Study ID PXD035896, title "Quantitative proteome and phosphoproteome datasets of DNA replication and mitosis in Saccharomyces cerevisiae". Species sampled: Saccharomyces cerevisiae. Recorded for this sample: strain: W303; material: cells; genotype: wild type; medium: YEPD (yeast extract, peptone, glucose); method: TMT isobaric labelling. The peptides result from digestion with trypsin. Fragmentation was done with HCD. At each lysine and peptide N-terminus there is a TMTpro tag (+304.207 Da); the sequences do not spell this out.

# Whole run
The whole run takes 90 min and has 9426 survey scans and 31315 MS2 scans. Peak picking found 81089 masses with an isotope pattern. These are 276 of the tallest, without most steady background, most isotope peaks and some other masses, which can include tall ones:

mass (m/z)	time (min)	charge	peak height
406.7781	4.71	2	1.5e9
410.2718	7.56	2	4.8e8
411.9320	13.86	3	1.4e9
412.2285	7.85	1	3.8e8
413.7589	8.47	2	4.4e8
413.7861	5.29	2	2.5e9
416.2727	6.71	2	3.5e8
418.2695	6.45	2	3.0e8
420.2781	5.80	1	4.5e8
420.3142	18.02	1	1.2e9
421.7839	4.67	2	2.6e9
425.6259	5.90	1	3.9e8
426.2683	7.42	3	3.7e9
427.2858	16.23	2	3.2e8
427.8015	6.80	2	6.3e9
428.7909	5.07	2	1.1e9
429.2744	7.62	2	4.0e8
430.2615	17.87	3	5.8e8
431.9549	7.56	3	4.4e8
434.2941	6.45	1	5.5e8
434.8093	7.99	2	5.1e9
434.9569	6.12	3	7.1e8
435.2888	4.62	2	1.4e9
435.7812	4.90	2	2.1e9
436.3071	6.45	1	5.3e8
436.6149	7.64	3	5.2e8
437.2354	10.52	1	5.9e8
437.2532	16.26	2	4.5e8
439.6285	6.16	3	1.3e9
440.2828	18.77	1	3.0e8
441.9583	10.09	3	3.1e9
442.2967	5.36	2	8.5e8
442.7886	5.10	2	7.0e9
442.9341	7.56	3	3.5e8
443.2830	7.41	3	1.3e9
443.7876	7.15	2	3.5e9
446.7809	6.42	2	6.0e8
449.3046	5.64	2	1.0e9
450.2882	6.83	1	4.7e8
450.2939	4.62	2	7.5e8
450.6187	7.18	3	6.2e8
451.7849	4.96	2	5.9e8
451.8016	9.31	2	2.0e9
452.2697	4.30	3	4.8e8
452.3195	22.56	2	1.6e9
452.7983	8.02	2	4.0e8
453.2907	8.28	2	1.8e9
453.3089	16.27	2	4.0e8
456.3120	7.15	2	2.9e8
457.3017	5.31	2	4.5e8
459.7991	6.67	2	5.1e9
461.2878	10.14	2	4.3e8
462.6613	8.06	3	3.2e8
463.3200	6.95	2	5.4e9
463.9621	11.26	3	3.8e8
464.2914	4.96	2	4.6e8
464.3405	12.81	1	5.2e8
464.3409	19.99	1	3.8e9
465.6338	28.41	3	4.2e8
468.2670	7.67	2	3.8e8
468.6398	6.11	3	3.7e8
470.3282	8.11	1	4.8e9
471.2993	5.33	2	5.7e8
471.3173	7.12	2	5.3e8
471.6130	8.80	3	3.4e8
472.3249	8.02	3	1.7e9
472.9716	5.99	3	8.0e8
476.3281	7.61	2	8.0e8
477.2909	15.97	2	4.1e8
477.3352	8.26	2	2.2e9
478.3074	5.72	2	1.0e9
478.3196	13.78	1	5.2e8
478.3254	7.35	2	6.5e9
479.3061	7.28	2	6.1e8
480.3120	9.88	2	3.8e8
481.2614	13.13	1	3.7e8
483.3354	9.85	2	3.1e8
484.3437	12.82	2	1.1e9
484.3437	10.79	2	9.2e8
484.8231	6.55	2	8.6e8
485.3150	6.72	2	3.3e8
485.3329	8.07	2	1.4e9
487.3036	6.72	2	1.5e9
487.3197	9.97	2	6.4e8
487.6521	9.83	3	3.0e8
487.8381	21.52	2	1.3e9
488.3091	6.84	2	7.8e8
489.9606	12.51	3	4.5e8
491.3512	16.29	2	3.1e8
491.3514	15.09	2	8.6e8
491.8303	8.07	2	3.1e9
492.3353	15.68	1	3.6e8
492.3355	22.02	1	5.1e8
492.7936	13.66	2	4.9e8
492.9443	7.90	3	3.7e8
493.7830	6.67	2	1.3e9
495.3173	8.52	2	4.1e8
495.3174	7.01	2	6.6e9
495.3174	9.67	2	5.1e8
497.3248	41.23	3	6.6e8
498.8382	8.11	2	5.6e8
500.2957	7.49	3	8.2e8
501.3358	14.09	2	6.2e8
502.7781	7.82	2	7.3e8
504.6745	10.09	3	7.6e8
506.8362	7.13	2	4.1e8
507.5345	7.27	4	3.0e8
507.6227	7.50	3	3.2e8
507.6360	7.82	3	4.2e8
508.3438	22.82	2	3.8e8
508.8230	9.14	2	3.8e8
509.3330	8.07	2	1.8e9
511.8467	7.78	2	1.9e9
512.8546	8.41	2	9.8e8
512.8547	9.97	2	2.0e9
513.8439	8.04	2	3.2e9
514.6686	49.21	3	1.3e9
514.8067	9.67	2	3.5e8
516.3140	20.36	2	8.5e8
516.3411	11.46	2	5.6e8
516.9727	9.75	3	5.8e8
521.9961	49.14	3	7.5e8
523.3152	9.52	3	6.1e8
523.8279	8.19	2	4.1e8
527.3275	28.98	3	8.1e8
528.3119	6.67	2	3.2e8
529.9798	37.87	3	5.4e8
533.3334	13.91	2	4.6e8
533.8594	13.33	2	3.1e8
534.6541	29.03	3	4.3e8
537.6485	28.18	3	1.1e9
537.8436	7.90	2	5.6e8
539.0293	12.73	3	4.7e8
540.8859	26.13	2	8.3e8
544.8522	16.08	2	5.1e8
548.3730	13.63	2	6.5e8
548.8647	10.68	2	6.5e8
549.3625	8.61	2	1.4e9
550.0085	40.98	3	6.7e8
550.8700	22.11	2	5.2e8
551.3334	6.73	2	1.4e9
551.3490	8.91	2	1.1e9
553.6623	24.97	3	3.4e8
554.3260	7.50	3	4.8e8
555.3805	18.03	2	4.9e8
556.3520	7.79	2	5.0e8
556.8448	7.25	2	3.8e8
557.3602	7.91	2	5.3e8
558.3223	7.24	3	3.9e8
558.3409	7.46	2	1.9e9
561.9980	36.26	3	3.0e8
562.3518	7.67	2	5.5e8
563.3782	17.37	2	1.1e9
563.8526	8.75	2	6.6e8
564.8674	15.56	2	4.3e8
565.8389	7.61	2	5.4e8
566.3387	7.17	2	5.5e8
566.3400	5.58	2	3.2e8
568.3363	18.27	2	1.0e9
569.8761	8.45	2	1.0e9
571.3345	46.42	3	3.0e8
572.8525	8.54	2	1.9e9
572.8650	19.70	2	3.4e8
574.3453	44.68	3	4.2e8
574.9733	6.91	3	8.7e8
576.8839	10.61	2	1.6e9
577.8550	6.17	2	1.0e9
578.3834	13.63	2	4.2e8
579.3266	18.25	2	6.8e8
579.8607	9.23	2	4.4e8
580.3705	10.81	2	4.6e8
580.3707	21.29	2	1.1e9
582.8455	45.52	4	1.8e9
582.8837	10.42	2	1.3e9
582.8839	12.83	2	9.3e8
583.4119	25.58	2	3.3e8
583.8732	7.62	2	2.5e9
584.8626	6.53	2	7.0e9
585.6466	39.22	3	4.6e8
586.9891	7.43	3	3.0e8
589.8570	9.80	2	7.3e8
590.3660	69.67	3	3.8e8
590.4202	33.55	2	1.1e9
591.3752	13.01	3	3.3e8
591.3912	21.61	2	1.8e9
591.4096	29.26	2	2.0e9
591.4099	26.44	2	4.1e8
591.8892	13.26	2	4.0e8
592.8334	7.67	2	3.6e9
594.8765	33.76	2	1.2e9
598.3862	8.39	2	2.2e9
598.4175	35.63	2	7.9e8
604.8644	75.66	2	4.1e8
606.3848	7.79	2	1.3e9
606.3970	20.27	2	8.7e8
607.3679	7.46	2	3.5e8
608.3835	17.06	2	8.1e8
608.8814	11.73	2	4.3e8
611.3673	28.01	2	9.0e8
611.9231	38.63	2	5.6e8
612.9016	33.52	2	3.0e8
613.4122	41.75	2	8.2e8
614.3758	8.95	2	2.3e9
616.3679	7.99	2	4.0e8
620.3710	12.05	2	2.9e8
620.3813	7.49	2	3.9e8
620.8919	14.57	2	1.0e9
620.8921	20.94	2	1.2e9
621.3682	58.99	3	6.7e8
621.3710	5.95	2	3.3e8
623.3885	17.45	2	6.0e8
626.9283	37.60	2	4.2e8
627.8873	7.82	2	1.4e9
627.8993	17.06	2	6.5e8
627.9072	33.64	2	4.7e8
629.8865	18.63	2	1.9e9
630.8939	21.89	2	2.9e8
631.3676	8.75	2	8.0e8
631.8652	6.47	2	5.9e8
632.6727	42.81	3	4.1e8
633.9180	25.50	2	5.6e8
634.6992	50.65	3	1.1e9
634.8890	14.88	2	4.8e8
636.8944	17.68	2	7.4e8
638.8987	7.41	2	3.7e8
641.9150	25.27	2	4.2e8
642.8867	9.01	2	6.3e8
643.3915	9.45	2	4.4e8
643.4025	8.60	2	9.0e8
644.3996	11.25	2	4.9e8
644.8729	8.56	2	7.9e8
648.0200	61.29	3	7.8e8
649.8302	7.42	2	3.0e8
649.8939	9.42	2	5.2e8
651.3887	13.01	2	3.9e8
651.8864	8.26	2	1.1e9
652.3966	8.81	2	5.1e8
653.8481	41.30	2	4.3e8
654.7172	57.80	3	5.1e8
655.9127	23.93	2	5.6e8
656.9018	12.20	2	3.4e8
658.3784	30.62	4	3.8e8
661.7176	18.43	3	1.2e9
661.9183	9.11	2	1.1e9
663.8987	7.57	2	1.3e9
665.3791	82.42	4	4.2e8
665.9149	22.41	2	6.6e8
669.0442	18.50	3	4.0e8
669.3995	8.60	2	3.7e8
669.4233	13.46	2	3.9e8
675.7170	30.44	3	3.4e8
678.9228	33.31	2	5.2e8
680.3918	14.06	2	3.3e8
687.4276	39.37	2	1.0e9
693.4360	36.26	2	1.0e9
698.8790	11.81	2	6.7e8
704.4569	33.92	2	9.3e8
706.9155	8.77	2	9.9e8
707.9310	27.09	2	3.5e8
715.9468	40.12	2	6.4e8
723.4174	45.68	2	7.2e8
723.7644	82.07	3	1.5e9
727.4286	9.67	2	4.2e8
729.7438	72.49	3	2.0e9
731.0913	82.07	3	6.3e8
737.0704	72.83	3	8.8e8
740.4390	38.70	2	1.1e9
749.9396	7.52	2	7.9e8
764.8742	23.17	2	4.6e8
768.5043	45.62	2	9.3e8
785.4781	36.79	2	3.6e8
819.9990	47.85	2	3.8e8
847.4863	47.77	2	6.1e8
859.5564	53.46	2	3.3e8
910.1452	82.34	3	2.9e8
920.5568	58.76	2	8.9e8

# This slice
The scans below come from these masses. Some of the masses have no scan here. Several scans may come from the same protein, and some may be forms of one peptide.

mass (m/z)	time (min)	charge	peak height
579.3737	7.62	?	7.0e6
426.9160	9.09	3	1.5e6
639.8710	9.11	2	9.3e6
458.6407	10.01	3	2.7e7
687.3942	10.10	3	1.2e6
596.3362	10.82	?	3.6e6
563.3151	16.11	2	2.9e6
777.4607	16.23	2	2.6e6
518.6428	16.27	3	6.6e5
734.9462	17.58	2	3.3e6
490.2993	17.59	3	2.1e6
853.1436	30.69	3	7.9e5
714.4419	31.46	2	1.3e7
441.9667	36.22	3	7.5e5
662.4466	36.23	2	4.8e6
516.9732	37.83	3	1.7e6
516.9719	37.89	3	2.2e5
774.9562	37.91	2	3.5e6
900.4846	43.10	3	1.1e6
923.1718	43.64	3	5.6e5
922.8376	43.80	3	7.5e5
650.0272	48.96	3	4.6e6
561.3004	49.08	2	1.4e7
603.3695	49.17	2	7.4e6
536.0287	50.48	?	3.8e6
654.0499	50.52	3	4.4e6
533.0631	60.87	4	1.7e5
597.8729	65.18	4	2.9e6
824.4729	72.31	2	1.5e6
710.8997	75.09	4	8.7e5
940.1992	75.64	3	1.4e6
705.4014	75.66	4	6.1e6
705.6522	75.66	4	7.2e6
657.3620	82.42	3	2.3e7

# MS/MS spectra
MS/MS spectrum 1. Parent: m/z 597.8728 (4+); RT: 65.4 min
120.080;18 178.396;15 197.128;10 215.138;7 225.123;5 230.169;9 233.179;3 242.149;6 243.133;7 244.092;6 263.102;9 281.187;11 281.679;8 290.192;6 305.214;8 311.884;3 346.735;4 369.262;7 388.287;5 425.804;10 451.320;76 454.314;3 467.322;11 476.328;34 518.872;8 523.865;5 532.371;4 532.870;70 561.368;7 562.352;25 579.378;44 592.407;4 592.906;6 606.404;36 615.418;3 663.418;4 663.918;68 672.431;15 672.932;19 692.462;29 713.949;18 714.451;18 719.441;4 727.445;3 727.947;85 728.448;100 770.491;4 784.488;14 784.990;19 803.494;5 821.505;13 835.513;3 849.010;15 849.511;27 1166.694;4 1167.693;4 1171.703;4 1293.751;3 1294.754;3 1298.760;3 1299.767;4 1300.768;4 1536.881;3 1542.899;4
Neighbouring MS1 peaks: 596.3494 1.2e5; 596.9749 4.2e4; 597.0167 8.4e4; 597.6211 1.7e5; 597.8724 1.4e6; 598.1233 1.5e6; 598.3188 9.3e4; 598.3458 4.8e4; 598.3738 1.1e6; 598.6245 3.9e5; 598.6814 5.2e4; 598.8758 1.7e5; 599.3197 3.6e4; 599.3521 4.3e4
Putative peptide: KLTLFDQLELQK (99%)
From: MICOS complex subunit MIC19 (MIC19, P43594)
Annotation: y1 at 451.320, y2 at 579.378, y2^2 at 290.192, y3 at 692.462, y3^2 at 346.735, y4 at 821.505, b1^2 at 369.262, b2^2 at 425.804, b3^2 at 476.328, b4^2 at 532.870, b5^2 at 606.404, b6^2 at 663.918, b7^2 at 727.947, b8^2 at 784.488, b9^2 at 849.010, y2-H2O at 561.368, y2-NH3 at 562.352, y2-NH3^2 at 281.679, y4-H2O at 803.494, b3-H2O^2 at 467.322, b4-H2O^2 at 523.865, internal LT-H2O at 197.128, internal LT at 215.138, internal LE-H2O at 225.123, internal QL at 242.149, internal LE at 243.133, internal DQ at 244.092, internal FD at 263.102, F immonium at 120.080, whole tag at 305.214, b7^2 M+1 at 728.448, b8^2 M+1 at 784.990, b9^2 M+1 at 849.511

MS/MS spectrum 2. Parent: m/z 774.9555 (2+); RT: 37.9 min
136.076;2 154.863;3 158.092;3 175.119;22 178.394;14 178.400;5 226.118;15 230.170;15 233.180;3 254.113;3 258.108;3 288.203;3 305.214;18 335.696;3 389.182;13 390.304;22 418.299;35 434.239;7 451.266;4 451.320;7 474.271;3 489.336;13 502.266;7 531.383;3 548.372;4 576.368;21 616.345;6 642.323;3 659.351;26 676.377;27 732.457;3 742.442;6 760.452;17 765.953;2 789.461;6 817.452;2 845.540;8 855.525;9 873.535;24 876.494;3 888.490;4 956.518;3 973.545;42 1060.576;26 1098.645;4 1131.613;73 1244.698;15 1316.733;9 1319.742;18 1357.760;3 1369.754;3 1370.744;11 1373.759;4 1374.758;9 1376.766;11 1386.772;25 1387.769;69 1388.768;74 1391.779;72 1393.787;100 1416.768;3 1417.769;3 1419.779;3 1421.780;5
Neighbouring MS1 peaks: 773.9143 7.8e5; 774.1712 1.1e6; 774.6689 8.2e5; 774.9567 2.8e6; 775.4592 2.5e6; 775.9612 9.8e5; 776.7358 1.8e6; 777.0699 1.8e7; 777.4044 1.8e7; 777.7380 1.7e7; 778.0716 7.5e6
Putative peptide: IASPSIPQYLR (99%)
From: Transcriptional regulatory protein GAT1 (GAT1, P43574)
Annotation: y1 at 175.119, y2 at 288.203, y3 at 451.266, y5 at 676.377, y6 at 789.461, y7 at 876.494, y8 at 973.545, y9 at 1060.576, y10 at 1131.613, b1 at 418.299, b2 at 489.336, b3 at 576.368, b5 at 760.452, b6 at 873.535, b8 at 1098.645, y1-NH3 at 158.092, y3-NH3 at 434.239, y5-NH3 at 659.351, y8-NH3 at 956.518, b5-H2O at 742.442, b6-H2O at 855.525, b10-NH3 at 1357.760, a1 at 390.304, a3 at 548.372, a5 at 732.457, a6 at 845.540, prec-H2O^2 at 765.953, internal PQ at 226.118, internal PQY at 389.182, internal IPQY at 502.266, Y immonium at 136.076, whole tag at 305.214

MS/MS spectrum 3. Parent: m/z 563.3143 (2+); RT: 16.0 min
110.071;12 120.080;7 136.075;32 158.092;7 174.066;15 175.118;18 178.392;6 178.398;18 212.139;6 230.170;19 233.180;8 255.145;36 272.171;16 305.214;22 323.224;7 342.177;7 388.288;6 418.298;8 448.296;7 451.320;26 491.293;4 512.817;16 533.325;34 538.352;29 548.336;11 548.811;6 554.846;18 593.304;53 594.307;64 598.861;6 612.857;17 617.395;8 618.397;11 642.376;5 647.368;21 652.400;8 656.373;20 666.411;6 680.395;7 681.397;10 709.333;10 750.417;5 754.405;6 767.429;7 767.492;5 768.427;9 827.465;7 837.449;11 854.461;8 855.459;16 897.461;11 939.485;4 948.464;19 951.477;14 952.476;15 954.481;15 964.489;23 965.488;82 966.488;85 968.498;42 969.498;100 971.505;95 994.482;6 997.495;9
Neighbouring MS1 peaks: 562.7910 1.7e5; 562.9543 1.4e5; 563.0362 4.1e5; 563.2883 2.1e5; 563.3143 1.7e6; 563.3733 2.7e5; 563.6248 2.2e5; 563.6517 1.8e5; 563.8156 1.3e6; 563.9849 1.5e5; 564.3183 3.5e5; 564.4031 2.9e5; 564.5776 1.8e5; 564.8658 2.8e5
Putative peptide: LDFSSPR (99%)
From: Nuclear localization sequence-binding protein (NSR1, P27476)
Annotation: y1 at 175.118, y2 at 272.171, y5 at 593.304, b1 at 418.298, b2 at 533.325, b3 at 680.395, b4 at 767.429, b5 at 854.461, y1-NH3 at 158.092, y2-NH3 at 255.145, y3-NH3 at 342.177, a3 at 652.400, F immonium at 120.080, whole tag at 305.214

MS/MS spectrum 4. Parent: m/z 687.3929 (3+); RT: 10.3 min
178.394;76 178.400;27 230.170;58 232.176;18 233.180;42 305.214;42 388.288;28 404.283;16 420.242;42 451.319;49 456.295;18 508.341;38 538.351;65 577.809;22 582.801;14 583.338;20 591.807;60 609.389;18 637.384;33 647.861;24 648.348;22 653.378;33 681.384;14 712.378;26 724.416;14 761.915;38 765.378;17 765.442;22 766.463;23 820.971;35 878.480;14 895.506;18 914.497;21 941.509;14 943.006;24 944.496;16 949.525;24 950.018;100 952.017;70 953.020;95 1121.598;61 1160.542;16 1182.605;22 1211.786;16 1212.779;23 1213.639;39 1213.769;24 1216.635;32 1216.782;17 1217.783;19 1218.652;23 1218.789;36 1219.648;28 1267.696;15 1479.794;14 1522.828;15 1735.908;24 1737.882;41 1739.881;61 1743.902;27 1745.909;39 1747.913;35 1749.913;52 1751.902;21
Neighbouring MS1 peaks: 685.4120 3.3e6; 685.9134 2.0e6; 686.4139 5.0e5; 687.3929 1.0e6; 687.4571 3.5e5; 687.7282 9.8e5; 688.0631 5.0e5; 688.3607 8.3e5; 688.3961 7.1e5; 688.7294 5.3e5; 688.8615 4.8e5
Putative peptide: DSKPEELDSK (99%)
From: Heat shock protein 104 (HSP104, P31539)
Annotation: y1 at 451.319, y2 at 538.351, y3 at 653.378, y4 at 766.463, y5 at 895.506, y7 at 1121.598, y9^2 at 820.971, b1 at 420.242, b5^2 at 583.338, b6^2 at 647.861, b8 at 1522.828, b8^2 at 761.915, y5-NH3 at 878.480, prec-H2O^3 at 681.384, whole tag at 305.214

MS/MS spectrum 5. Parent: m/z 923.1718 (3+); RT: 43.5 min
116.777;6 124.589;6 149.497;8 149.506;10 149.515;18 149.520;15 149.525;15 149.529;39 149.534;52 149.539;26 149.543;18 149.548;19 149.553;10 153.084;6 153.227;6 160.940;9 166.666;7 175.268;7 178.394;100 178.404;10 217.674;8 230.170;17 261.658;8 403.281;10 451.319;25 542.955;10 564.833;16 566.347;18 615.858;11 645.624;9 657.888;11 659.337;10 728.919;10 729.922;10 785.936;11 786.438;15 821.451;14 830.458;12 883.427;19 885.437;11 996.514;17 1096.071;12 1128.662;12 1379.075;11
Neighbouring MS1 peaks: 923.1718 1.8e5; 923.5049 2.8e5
Putative peptide: KFEDTLNNSLLSDDDK selected as M+1 (90%)
From: MICOS complex subunit MIC19 (MIC19, P43594)
Annotation: y1 at 451.319, y2 at 566.347, y5 at 883.427, y6 at 996.514, b4 at 1128.662, b4^2 at 564.833, b7^2 at 728.919, b8^2 at 785.936, b8^2 M+1 at 786.438

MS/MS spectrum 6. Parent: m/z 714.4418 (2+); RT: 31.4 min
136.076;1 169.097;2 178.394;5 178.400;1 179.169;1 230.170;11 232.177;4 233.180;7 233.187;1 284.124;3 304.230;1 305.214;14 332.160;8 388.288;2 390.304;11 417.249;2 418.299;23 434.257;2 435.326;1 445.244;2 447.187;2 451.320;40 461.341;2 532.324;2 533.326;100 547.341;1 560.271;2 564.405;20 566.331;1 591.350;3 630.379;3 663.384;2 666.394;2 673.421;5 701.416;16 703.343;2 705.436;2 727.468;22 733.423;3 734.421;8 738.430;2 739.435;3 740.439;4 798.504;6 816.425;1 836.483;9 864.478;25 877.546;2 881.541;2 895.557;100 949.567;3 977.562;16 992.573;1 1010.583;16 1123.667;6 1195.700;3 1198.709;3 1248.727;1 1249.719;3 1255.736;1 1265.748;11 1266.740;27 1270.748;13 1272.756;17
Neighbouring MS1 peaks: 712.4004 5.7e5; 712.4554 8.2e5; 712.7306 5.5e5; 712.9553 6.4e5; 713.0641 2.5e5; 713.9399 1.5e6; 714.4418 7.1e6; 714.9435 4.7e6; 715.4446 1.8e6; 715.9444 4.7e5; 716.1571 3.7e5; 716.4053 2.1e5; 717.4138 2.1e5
Putative peptide: LDPAYIK (99%)
From: Glycerol 2-dehydrogenase (NADP(+)) (GCY1, P14065)
Annotation: y1 at 451.320, y2 at 564.405, y3 at 727.468, y4 at 798.504, y5 at 895.557, y6 at 1010.583, b1 at 418.299, b2 at 533.326, b3 at 630.379, b4 at 701.416, b5 at 864.478, b6 at 977.562, y6-H2O at 992.573, a1 at 390.304, a4 at 673.421, a5 at 836.483, a6 at 949.567, prec-H2O^2 at 705.436, internal PA at 169.097, internal DPA at 284.124, internal PAY at 332.160, internal PAYI at 445.244, internal DPAY at 447.187, Y immonium at 136.076, whole tag at 305.214

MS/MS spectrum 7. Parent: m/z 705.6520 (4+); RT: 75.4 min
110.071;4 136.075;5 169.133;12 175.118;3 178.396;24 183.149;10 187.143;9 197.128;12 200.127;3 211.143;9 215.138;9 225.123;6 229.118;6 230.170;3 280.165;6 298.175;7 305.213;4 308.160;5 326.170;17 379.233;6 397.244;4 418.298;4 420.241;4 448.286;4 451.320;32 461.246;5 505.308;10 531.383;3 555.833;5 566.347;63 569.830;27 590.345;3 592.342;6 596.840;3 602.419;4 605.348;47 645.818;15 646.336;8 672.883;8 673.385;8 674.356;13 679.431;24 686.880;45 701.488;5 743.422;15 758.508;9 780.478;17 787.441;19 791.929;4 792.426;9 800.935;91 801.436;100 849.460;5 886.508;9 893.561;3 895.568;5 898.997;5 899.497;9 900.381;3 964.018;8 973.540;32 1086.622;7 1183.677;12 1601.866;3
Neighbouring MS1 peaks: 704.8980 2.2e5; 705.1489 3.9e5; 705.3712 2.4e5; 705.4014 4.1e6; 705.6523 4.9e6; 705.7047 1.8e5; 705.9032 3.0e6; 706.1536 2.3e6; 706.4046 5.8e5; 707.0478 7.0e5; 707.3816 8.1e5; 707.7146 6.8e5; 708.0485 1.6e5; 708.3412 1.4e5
Putative peptide: ILAVGHNEAYLDPVELTLDK selected as M+1 (99%)
From: Altered inheritance of mitochondria protein 6 (AIM6, Q07716)
Annotation: y1 at 451.320, y2 at 566.347, y3 at 679.431, y4 at 780.478, y5 at 893.561, b1 at 418.298, b2 at 531.383, b3 at 602.419, b4 at 701.488, b5 at 758.508, b6 at 895.568, b6^2 at 448.286, b7^2 at 505.308, b8^2 at 569.830, b9^2 at 605.348, b10^2 at 686.880, b11^2 at 743.422, b12^2 at 800.935, b13^2 at 849.460, b14^2 at 898.997, b9-NH3^2 at 596.840, b12-H2O^2 at 791.929, b12-NH3^2 at 792.426, internal PV-CO at 169.133, internal LT-CO at 187.143, internal PV at 197.128, internal LT at 215.138, internal LD at 229.118, internal LDP at 326.170, H immonium at 110.071, Y immonium at 136.075, whole tag at 305.213, b12^2 M+1 at 801.436, b14^2 M+1 at 899.497

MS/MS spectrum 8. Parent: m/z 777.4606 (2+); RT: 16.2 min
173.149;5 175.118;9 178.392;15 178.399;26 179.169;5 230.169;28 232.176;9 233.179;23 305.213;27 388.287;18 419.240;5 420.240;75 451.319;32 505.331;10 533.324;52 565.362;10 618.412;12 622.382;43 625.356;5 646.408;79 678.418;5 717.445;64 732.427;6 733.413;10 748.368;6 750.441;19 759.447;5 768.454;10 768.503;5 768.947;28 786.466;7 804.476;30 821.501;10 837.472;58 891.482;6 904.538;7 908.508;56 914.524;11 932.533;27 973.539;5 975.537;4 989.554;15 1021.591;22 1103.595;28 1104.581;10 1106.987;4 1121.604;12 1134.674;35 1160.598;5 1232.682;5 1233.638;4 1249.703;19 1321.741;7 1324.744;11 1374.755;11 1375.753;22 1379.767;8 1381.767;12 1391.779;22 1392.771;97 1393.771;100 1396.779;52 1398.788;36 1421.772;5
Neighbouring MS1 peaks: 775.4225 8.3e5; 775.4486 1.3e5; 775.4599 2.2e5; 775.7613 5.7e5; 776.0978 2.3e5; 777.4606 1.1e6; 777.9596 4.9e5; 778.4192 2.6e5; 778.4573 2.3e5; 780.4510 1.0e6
Putative peptide: DLLASQGNK (99%)
From: Glycerol 2-dehydrogenase (NADP(+)) (GCY1, P14065)
Annotation: y1 at 451.319, y2 at 565.362, y3 at 622.382, y4 at 750.441, y5 at 837.472, y5^2 at 419.240, y6 at 908.508, y7 at 1021.591, y8 at 1134.674, b1 at 420.240, b2 at 533.324, b3 at 646.408, b4 at 717.445, b5 at 804.476, b6 at 932.533, b7 at 989.554, b8 at 1103.595, y4-H2O at 732.427, y4-NH3 at 733.413, y6-NH3 at 891.482, b5-H2O at 786.466, b6-H2O at 914.524, a2 at 505.331, a3 at 618.412, a6 at 904.538, prec-H2O^2 at 768.454, prec-NH3^2 at 768.947, whole tag at 305.213

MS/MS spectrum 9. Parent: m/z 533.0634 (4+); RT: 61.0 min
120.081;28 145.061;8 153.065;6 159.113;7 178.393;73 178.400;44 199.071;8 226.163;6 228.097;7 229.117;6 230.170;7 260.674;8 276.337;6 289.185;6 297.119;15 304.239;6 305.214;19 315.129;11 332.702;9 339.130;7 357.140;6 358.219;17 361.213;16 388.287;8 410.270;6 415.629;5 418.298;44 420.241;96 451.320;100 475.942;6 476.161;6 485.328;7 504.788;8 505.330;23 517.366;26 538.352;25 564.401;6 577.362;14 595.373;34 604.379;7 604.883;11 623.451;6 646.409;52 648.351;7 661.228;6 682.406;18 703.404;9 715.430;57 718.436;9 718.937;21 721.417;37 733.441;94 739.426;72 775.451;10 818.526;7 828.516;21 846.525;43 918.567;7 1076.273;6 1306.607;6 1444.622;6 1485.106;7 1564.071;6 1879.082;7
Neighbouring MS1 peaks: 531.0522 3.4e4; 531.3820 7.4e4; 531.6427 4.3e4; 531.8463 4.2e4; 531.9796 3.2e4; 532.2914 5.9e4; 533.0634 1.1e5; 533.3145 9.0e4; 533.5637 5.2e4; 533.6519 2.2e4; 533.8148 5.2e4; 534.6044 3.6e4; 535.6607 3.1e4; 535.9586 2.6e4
Putative peptide: LVESLLGSTSVGSGSK (99%)
From: Uracil-DNA glycosylase (UNG1, P12887)
Annotation: y1 at 451.320, y1^2 at 226.163, y2 at 538.352, y3 at 595.373, y4 at 682.406, y5 at 739.426, b1 at 418.298, b2 at 517.366, b3 at 646.409, b4 at 733.441, b5 at 846.525, y2-H2O^2 at 260.674, y3-H2O at 577.362, y3-H2O^2 at 289.185, y4-H2O^2 at 332.702, y5-H2O at 721.417, y5-H2O^2 at 361.213, y8-H2O^2 at 504.788, b4-H2O at 715.430, b5-H2O at 828.516, a5 at 818.526, internal GS at 145.061, internal VE at 229.117, whole tag at 305.214

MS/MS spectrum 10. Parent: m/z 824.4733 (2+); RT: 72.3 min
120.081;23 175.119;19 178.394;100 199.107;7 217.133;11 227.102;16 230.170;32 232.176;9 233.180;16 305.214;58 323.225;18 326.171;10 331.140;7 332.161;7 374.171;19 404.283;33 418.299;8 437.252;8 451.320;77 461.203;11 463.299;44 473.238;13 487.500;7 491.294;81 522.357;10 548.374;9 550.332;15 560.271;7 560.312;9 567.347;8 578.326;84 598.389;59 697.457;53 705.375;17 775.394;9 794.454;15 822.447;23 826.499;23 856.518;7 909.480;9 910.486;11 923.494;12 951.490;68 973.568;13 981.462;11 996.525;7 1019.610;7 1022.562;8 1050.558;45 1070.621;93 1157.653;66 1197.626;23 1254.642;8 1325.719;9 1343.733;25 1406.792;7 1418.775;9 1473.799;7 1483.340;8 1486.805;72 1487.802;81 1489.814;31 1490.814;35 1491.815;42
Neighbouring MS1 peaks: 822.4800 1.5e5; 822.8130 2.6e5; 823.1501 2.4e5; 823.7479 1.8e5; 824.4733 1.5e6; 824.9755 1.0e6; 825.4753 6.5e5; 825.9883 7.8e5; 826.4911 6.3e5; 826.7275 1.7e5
Putative peptide: WSPFEVFK (99%)
From: Glycerol 2-dehydrogenase (NADP(+)) (GCY1, P14065)
Annotation: y1 at 451.320, y2 at 598.389, y3 at 697.457, y4 at 826.499, y5 at 973.568, y6 at 1070.621, y7 at 1157.653, b1 at 491.294, b2 at 578.326, b4 at 822.447, b5 at 951.490, b6 at 1050.558, b7 at 1197.626, b2-H2O at 560.312, a1 at 463.299, a2 at 550.332, a4 at 794.454, a5 at 923.494, a6 at 1022.562, internal SPF at 332.161, internal PFE at 374.171, internal SPFE at 461.203, internal PFEV at 473.238, F immonium at 120.081, whole tag at 305.214

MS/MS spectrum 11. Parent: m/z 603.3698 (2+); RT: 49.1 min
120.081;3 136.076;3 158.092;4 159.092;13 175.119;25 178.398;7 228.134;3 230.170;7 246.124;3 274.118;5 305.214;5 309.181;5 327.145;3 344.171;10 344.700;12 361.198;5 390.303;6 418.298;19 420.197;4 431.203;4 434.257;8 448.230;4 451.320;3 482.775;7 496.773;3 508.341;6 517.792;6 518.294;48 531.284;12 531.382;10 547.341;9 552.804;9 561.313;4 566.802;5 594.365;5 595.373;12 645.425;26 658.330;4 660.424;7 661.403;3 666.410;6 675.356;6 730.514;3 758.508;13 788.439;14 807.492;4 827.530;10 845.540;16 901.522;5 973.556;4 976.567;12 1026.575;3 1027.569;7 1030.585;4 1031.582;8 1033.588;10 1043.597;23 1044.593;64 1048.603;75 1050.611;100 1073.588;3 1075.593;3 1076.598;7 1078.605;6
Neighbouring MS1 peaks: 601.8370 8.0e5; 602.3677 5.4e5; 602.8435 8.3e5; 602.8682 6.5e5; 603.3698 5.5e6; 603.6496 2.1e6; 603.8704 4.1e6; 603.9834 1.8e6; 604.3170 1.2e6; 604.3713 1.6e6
Putative peptide: ILNLSWR (99%)
From: Transcriptional regulatory protein GAT1 (GAT1, P43574)
Annotation: y1 at 175.119, y2 at 361.198, y3 at 448.230, y4 at 561.313, y5 at 675.356, y6 at 788.439, b1 at 418.298, b2 at 531.382, b3 at 645.425, b4 at 758.508, b5 at 845.540, y1-NH3 at 158.092, y2-NH3 at 344.171, y3-NH3 at 431.203, y5-NH3 at 658.330, b5-H2O at 827.530, a1 at 390.303, a4 at 730.514, prec-H2O^2 at 594.365, W immonium at 159.092, whole tag at 305.214

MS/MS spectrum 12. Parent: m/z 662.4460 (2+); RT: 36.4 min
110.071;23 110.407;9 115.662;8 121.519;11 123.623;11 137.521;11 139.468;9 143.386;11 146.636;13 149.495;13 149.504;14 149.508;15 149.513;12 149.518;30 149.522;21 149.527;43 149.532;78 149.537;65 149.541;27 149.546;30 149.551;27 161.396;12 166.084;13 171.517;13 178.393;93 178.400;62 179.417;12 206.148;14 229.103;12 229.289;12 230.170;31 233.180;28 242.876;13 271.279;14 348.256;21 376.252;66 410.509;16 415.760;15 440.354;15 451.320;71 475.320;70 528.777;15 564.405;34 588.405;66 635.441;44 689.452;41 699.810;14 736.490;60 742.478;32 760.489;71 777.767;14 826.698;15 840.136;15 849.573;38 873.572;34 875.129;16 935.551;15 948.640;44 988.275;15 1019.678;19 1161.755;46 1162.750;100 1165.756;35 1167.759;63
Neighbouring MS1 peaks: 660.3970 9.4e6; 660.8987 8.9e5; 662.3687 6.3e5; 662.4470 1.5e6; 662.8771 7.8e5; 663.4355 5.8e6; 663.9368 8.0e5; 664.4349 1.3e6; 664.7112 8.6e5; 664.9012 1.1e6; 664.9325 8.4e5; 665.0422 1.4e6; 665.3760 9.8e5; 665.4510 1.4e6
Putative peptide: AVLTALK (99%)
From: Glycerol 2-dehydrogenase (NADP(+)) (GCY1, P14065)
Annotation: y1 at 451.320, y2 at 564.405, y3 at 635.441, y4 at 736.490, y5 at 849.573, y6 at 948.640, b1 at 376.252, b2 at 475.320, b3 at 588.405, b4 at 689.452, b5 at 760.489, b6 at 873.572, b5-H2O at 742.478, a1 at 348.256

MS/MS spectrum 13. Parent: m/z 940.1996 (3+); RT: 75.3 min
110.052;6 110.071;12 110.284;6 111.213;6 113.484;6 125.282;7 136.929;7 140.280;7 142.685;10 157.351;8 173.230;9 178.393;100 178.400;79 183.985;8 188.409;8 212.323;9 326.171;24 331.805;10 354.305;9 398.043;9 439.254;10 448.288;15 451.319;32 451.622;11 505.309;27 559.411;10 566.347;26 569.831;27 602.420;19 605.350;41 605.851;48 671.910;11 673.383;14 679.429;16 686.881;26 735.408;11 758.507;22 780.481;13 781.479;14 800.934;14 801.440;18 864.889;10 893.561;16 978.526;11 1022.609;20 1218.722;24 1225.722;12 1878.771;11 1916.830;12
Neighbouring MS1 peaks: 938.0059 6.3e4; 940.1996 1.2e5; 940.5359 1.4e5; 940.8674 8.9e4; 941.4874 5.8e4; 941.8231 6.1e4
Putative peptide: ILAVGHNEAYLDPVELTLDK (99%)
From: Altered inheritance of mitochondria protein 6 (AIM6, Q07716)
Annotation: y1 at 451.319, y2 at 566.347, y3 at 679.429, y4 at 780.481, y5 at 893.561, y6 at 1022.609, y8 at 1218.722, b3 at 602.420, b5 at 758.507, b6^2 at 448.288, b7^2 at 505.309, b8^2 at 569.831, b9^2 at 605.350, b10^2 at 686.881, b12^2 at 800.934, internal LDP at 326.171, internal PVEL at 439.254, H immonium at 110.071, b9^2 M+1 at 605.851, b12^2 M+1 at 801.440

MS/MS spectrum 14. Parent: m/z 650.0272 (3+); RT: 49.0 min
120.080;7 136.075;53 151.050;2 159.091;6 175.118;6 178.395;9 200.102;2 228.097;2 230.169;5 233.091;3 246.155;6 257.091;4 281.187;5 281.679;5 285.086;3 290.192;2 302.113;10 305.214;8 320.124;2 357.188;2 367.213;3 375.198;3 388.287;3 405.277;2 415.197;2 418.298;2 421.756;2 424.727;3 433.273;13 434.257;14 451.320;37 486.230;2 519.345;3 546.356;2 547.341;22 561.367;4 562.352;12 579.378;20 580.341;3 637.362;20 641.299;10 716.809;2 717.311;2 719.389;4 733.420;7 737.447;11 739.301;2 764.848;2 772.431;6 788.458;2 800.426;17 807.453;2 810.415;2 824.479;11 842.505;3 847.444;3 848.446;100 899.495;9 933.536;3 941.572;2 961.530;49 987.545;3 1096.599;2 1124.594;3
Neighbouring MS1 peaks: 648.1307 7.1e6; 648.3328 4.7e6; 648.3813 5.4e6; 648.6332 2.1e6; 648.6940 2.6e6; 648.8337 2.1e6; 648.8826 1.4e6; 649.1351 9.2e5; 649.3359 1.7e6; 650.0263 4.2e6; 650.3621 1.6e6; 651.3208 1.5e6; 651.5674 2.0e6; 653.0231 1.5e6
Putative peptide: EIWDLYSSAQK (99%)
From: Transcriptional regulatory protein GAT1 (GAT1, P43574)
Annotation: y1 at 451.320, y2 at 579.378, y2^2 at 290.192, y4 at 737.447, y5 at 824.479, y6 at 987.545, b1 at 434.257, b2 at 547.341, b3 at 733.420, b4 at 848.446, b5 at 961.530, b6 at 1124.594, y2-H2O at 561.367, y2-NH3 at 562.352, y2-NH3^2 at 281.679, y5-NH3 at 807.453, a2 at 519.345, a5 at 933.536, a6 at 1096.599, internal AQ at 200.102, internal WD at 302.113, internal IWD at 415.197, Y immonium at 136.075, W immonium at 159.091, whole tag at 305.214

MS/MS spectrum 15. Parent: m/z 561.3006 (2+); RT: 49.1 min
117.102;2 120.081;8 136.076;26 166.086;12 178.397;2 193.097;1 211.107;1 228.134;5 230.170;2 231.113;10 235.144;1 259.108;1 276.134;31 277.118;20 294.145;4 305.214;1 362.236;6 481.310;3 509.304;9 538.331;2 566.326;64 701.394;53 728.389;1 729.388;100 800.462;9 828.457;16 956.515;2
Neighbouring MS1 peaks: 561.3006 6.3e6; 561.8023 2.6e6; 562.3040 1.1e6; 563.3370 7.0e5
Putative peptide: GFGYVQF (99%)
From: Nuclear localization sequence-binding protein (NSR1, P27476)
Annotation: y1 at 166.086, y2 at 294.145, b1 at 362.236, b2 at 509.304, b3 at 566.326, b4 at 729.388, b5 at 828.457, b6 at 956.515, y2-H2O at 276.134, y2-NH3 at 277.118, a2 at 481.310, a3 at 538.331, a4 at 701.394, a5 at 800.462, internal VQ at 228.134, F immonium at 120.081, Y immonium at 136.076, whole tag at 305.214

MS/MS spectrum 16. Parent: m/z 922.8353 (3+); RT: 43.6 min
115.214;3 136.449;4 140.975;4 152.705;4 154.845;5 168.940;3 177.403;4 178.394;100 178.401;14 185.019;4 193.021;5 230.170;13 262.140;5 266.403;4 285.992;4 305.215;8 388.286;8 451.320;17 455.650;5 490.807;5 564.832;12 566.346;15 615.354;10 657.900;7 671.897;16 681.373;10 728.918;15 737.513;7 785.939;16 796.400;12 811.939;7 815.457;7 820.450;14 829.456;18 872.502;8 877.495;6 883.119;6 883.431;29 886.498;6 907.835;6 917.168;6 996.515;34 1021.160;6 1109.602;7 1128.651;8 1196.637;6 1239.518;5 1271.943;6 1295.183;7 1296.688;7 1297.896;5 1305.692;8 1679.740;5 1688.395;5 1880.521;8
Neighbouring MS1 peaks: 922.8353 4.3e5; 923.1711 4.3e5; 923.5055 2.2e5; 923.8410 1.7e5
Putative peptide: KFEDTLNNSLLSDDDK (99%)
From: MICOS complex subunit MIC19 (MIC19, P43594)
Annotation: y1 at 451.320, y2 at 566.346, y3 at 681.373, y4 at 796.400, y5 at 883.431, y6 at 996.515, y7 at 1109.602, y8 at 1196.637, b1 at 737.513, b4 at 1128.651, b4^2 at 564.832, b5^2 at 615.354, b6^2 at 671.897, b7^2 at 728.918, b8^2 at 785.939, b9^2 at 829.456, b9-H2O^2 at 820.450, prec-NH3^3 at 917.168, whole tag at 305.215

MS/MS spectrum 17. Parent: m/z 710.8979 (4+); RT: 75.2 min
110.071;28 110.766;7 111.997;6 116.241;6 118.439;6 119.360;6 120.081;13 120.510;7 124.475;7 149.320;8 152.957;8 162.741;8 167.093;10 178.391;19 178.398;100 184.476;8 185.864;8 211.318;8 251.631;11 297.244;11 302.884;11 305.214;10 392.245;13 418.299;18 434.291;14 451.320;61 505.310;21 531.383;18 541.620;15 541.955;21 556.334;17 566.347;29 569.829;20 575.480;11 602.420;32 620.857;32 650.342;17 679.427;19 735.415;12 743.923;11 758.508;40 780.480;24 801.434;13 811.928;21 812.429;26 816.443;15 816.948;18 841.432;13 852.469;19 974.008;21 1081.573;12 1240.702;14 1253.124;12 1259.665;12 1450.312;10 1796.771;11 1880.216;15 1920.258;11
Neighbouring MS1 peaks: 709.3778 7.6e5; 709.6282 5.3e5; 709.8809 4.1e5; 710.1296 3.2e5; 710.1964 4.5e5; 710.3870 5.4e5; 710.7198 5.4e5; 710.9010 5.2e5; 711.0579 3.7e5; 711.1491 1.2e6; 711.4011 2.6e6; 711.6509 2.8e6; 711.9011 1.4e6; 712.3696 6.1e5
Against scan 13, this peptide measures about 21.99 Da heavier. The peaks in common include that scan's b3, b5, b7^2, b8^2, y1, y2, y3 and y4. Moved by the same mass: scan 13's y8 to 1240.702.
Putative peptide: ILAVGHNEAYLDPVELTLDK with a sodium ion in place of a proton (+21.982 Da) (unlocalised) (90%)
From: Altered inheritance of mitochondria protein 6 (AIM6, Q07716)
Annotation: y1 at 451.320, y2 at 566.347, y3 at 679.427, y4 at 780.480, y8 at 1240.702, y8^2 at 620.857, y11^2 at 816.443, b1 at 418.299, b2 at 531.383, b3 at 602.420, b5 at 758.508, b7^2 at 505.310, b8^2 at 569.829, b17^2 at 1081.573, y1-NH3 at 434.291, H immonium at 110.071, whole tag at 305.214, y11^2 M+1 at 816.948

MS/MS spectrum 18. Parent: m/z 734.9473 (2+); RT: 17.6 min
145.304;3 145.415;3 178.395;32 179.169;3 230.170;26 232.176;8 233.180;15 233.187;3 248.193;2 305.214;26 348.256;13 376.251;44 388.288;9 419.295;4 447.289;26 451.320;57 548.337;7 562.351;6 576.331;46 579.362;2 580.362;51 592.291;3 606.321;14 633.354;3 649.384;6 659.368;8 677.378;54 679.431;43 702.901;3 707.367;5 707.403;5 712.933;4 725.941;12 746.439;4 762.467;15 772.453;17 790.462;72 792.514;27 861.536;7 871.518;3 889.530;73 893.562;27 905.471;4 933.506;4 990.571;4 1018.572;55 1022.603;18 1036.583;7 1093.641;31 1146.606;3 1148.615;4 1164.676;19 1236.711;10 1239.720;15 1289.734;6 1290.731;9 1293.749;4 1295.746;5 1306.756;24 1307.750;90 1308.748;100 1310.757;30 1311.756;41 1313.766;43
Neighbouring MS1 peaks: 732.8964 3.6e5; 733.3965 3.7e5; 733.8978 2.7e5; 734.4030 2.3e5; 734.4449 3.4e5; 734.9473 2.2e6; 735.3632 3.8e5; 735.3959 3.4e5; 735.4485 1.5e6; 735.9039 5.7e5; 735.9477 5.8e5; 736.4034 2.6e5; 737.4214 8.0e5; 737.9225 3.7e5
Putative peptide: AAETLVEK (99%)
From: Protein disulfide-isomerase (PDI1, P17967)
Annotation: y1 at 451.320, y2 at 580.362, y3 at 679.431, y4 at 792.514, y5 at 893.562, y6 at 1022.603, y7 at 1093.641, b1 at 376.251, b2 at 447.289, b3 at 576.331, b4 at 677.378, b5 at 790.462, b6 at 889.530, b7 at 1018.572, y2-H2O at 562.351, b4-H2O at 659.368, b5-H2O at 772.453, b6-H2O at 871.518, a1 at 348.256, a2 at 419.295, a3 at 548.337, a4 at 649.384, a5 at 762.467, a6 at 861.536, prec-H2O^2 at 725.941, whole tag at 305.214

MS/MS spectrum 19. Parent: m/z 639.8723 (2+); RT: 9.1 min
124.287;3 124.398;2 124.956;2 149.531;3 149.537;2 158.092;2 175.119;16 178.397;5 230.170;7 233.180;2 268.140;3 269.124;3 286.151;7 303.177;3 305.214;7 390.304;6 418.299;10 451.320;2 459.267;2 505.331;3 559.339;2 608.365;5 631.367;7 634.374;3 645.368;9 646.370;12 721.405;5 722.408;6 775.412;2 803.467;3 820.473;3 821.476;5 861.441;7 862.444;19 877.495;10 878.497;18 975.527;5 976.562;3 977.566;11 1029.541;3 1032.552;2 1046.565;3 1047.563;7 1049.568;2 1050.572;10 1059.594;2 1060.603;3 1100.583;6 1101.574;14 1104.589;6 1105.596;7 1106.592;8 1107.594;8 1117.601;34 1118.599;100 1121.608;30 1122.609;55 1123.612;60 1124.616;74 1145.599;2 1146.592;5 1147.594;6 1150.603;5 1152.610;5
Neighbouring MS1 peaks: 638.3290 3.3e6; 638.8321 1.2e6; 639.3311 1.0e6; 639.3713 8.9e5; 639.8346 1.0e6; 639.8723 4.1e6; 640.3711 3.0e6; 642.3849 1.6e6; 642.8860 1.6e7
Putative peptide: ISESVGVQR (90%)
From: Protein SAN1 (SAN1, P22470)
Annotation: y1 at 175.119, y2 at 303.177, y4 at 459.267, y6 at 645.368, y8 at 861.441, b1 at 418.299, b2 at 505.331, b3 at 634.374, b4 at 721.405, b5 at 820.473, b6 at 877.495, b7 at 976.562, y1-NH3 at 158.092, y2-NH3 at 286.151, a1 at 390.304, whole tag at 305.214

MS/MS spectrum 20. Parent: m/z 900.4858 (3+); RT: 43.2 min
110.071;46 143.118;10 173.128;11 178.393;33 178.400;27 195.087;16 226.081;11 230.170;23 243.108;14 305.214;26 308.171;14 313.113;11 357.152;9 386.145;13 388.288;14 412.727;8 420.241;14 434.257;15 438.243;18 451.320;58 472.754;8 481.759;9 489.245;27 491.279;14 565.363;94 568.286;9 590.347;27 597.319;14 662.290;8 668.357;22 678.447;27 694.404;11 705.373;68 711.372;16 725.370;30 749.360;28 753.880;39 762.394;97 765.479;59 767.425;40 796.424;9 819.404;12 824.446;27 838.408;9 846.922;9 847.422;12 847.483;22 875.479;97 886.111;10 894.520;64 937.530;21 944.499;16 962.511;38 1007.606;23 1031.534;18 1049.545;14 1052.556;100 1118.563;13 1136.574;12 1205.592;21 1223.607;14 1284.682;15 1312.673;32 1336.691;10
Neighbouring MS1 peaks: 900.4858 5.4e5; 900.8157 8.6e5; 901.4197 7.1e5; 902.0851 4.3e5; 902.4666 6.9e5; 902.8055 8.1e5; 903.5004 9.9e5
Putative peptide: DAVDGISSSSLNNQIESLNK (99%)
From: MICOS complex subunit MIC19 (MIC19, P43594)
Annotation: y1 at 451.320, y2 at 565.363, y3 at 678.447, y4 at 765.479, y5 at 894.520, y6 at 1007.606, b1 at 420.241, b2 at 491.279, b3 at 590.347, b4 at 705.373, b5 at 762.394, b6 at 875.479, b7 at 962.511, b8 at 1049.545, b9 at 1136.574, b10 at 1223.607, b11 at 1336.691, b7-H2O at 944.499, b8-H2O at 1031.534, b9-H2O at 1118.563, b10-H2O at 1205.592, a6 at 847.483, internal NQ at 243.108, internal NNQ at 357.152, whole tag at 305.214

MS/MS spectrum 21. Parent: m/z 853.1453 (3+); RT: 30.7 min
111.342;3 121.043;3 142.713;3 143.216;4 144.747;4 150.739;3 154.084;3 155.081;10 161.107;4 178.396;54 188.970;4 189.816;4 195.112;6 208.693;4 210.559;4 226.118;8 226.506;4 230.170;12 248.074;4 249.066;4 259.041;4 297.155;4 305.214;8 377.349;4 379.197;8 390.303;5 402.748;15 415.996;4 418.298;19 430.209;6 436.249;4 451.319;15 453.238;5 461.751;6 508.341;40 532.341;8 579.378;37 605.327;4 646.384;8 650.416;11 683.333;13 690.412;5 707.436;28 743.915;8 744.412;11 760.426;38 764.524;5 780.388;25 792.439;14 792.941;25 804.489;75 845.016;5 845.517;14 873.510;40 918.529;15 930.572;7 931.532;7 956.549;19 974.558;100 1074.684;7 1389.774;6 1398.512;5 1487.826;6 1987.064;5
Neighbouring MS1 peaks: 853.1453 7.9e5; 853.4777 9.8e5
Putative peptide: INNNITPPPSSSLNPGAAGK (99%)
From: Transcriptional regulatory protein GAT1 (GAT1, P43574)
Annotation: y1 at 451.319, y2 at 508.341, y3 at 579.378, y4 at 650.416, y5 at 707.436, y6 at 804.489, y6^2 at 402.748, y7 at 918.529, y12 at 1389.774, y13^2 at 743.915, y14^2 at 792.439, b1 at 418.298, b2 at 532.341, b3 at 646.384, b4 at 760.426, b5 at 873.510, b6 at 974.558, y5-NH3 at 690.412, b6-H2O at 956.549, a1 at 390.303, a5 at 845.517, internal PG at 155.081, internal PP at 195.112, internal PGA at 226.118, internal PGAA at 297.155, internal PPPS at 379.197, whole tag at 305.214, y13^2 M+1 at 744.412, y14^2 M+1 at 792.941

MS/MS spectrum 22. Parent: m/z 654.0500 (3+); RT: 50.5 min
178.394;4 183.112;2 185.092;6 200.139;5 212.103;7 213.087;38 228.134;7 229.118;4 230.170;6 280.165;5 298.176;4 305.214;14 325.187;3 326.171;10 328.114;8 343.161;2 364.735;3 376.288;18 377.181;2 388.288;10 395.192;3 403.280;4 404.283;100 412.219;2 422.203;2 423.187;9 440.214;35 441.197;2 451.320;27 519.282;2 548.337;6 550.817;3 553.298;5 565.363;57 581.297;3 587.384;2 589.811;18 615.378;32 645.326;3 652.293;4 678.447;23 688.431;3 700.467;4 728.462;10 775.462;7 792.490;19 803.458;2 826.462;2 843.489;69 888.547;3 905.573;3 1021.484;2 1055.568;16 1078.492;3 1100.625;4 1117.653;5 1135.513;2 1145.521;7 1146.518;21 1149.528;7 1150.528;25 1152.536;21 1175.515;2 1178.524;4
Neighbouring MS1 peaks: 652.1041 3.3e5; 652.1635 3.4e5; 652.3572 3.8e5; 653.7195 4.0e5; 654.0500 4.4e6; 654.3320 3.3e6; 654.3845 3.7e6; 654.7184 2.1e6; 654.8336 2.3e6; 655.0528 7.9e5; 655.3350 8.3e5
Putative peptide: VPNLDPDLNLNK (99%)
From: Transcriptional regulatory protein GAT1 (GAT1, P43574)
Annotation: y1 at 451.320, y2 at 565.363, y3 at 678.447, y4 at 792.490, y5 at 905.573, y7 at 1117.653, b1 at 404.283, b3 at 615.378, b4 at 728.462, b5 at 843.489, b7 at 1055.568, y2-NH3 at 548.337, y4-NH3 at 775.462, y5-NH3 at 888.547, y7-NH3 at 1100.625, y7-NH3^2 at 550.817, b5-NH3 at 826.462, a1 at 376.288, a3 at 587.384, a4 at 700.467, internal DP-CO at 185.092, internal NL-CO at 200.139, internal PN at 212.103, internal DP at 213.087, internal NL at 228.134, internal LD at 229.118, internal PNL at 325.187, internal LDP at 326.171, internal DPD at 328.114, internal NLD at 343.161, internal PNLD at 440.214, internal LDPD at 441.197, internal PDLNL at 553.298, internal PNLDPD at 652.293, whole tag at 305.214

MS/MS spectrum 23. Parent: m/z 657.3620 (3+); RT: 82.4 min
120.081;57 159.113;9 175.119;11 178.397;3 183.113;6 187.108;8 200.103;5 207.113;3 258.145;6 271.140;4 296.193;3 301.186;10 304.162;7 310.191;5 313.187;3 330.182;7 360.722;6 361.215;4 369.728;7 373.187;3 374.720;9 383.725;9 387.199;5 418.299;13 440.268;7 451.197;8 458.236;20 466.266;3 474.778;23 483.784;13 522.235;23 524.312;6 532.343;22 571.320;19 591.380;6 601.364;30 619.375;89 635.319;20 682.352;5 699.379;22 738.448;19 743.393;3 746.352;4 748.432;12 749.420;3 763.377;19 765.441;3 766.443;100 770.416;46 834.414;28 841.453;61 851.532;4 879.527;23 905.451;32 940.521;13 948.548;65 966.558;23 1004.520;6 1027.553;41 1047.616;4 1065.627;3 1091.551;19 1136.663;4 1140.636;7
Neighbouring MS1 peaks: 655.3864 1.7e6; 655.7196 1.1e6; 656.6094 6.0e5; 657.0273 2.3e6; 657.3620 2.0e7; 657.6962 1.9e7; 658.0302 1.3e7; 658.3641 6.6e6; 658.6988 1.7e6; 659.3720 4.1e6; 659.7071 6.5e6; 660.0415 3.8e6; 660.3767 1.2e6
Putative peptide: LNSFISVAAQLAM(ox)ER (99%)
From: Protein SAN1 (SAN1, P22470)
Annotation: y1 at 175.119, y2 at 304.162, y3 at 451.197, y4 at 522.235, y5 at 635.319, y6 at 763.377, y7 at 834.414, y8 at 905.451, y9 at 1004.520, y10 at 1091.551, b1 at 418.299, b2 at 532.343, b3 at 619.375, b4 at 766.443, b5 at 879.527, b6 at 966.558, b7 at 1065.627, b8 at 1136.663, y3-CH4SO at 387.199, y4-CH4SO at 458.236, y5-CH4SO at 571.320, y6-CH4SO at 699.379, y6-NH3 at 746.352, y6-H2O^2 at 373.187, y7-CH4SO at 770.416, y8-CH4SO at 841.453, y9-CH4SO at 940.521, y10-CH4SO at 1027.553, y11-CH4SO at 1140.636, b3-H2O at 601.364, b4-H2O at 748.432, b4-NH3 at 749.420, b6-H2O at 948.548, b7-H2O at 1047.616, a3 at 591.380, a4 at 738.448, a5 at 851.532, internal SV-CO at 159.113, internal SV at 187.108, internal AQ at 200.103, internal SVA at 258.145, internal AAQ at 271.140, internal AQL at 313.187, F immonium at 120.081

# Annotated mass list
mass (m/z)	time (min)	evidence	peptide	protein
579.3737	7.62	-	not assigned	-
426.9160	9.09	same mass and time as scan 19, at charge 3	ISESVGVQR	SAN1
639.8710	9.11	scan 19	ISESVGVQR	SAN1
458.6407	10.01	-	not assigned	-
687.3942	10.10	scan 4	DSKPEELDSK	HSP104
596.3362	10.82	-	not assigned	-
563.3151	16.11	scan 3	LDFSSPR	NSR1
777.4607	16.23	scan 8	DLLASQGNK	GCY1
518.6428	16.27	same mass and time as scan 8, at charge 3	DLLASQGNK	GCY1
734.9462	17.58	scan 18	AAETLVEK	PDI1
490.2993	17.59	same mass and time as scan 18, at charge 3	AAETLVEK	PDI1
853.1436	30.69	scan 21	INNNITPPPSSSLNPGAAGK	GAT1
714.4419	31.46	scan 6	LDPAYIK	GCY1
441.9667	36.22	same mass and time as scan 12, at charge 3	AVLTALK	GCY1
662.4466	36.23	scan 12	AVLTALK	GCY1
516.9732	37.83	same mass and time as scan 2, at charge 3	IASPSIPQYLR	GAT1
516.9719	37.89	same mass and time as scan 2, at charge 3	IASPSIPQYLR	GAT1
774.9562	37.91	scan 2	IASPSIPQYLR	GAT1
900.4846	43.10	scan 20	DAVDGISSSSLNNQIESLNK	MIC19
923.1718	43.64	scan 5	KFEDTLNNSLLSDDDK selected as M+1	MIC19
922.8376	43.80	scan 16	KFEDTLNNSLLSDDDK	MIC19
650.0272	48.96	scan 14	EIWDLYSSAQK	GAT1
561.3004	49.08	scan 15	GFGYVQF	NSR1
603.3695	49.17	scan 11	ILNLSWR	GAT1
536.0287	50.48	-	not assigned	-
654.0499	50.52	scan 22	VPNLDPDLNLNK	GAT1
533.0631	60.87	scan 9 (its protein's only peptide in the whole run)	LVESLLGSTSVGSGSK	UNG1 (rests on one peptide)
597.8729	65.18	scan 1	KLTLFDQLELQK	MIC19
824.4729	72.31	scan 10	WSPFEVFK	GCY1
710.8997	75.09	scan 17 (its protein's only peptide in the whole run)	ILAVGHNEAYLDPVELTLDK with a sodium ion in place of a proton (+21.982 Da) (unlocalised)	AIM6 (rests on one peptide)
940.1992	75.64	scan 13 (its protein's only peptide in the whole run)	ILAVGHNEAYLDPVELTLDK	AIM6 (rests on one peptide)
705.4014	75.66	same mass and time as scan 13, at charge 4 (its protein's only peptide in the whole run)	ILAVGHNEAYLDPVELTLDK	AIM6 (rests on one peptide)
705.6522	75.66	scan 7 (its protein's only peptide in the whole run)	ILAVGHNEAYLDPVELTLDK selected as M+1	AIM6 (rests on one peptide)
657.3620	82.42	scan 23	LNSFISVAAQLAM(ox)ER	SAN1

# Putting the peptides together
- Scans 1, 5, 16 and 20: 3 peptides of MICOS complex subunit MIC19 (MIC19, P43594). These scans cover residues 70-117 of its 170 residues.
- Scans 2, 11, 14, 21 and 22: 5 peptides of Transcriptional regulatory protein GAT1 (GAT1, P43574). These scans cover residues 45-67, 75-81, 364-383 and 416-426 of its 510 residues.
- Scans 3 and 15: 2 peptides of Nuclear localization sequence-binding protein (NSR1, P27476). These scans cover residues 309-315 and 340-346 of its 414 residues.
- Scans 6, 8, 10 and 12: 4 peptides of Glycerol 2-dehydrogenase (NADP(+)) (GCY1, P14065). These scans cover residues 38-44, 117-123, 178-186 and 305-312 of its 312 residues.
- Scans 19 and 23: 2 peptides of Protein SAN1 (SAN1, P22470). These scans cover residues 116-130 and 283-291 of its 610 residues.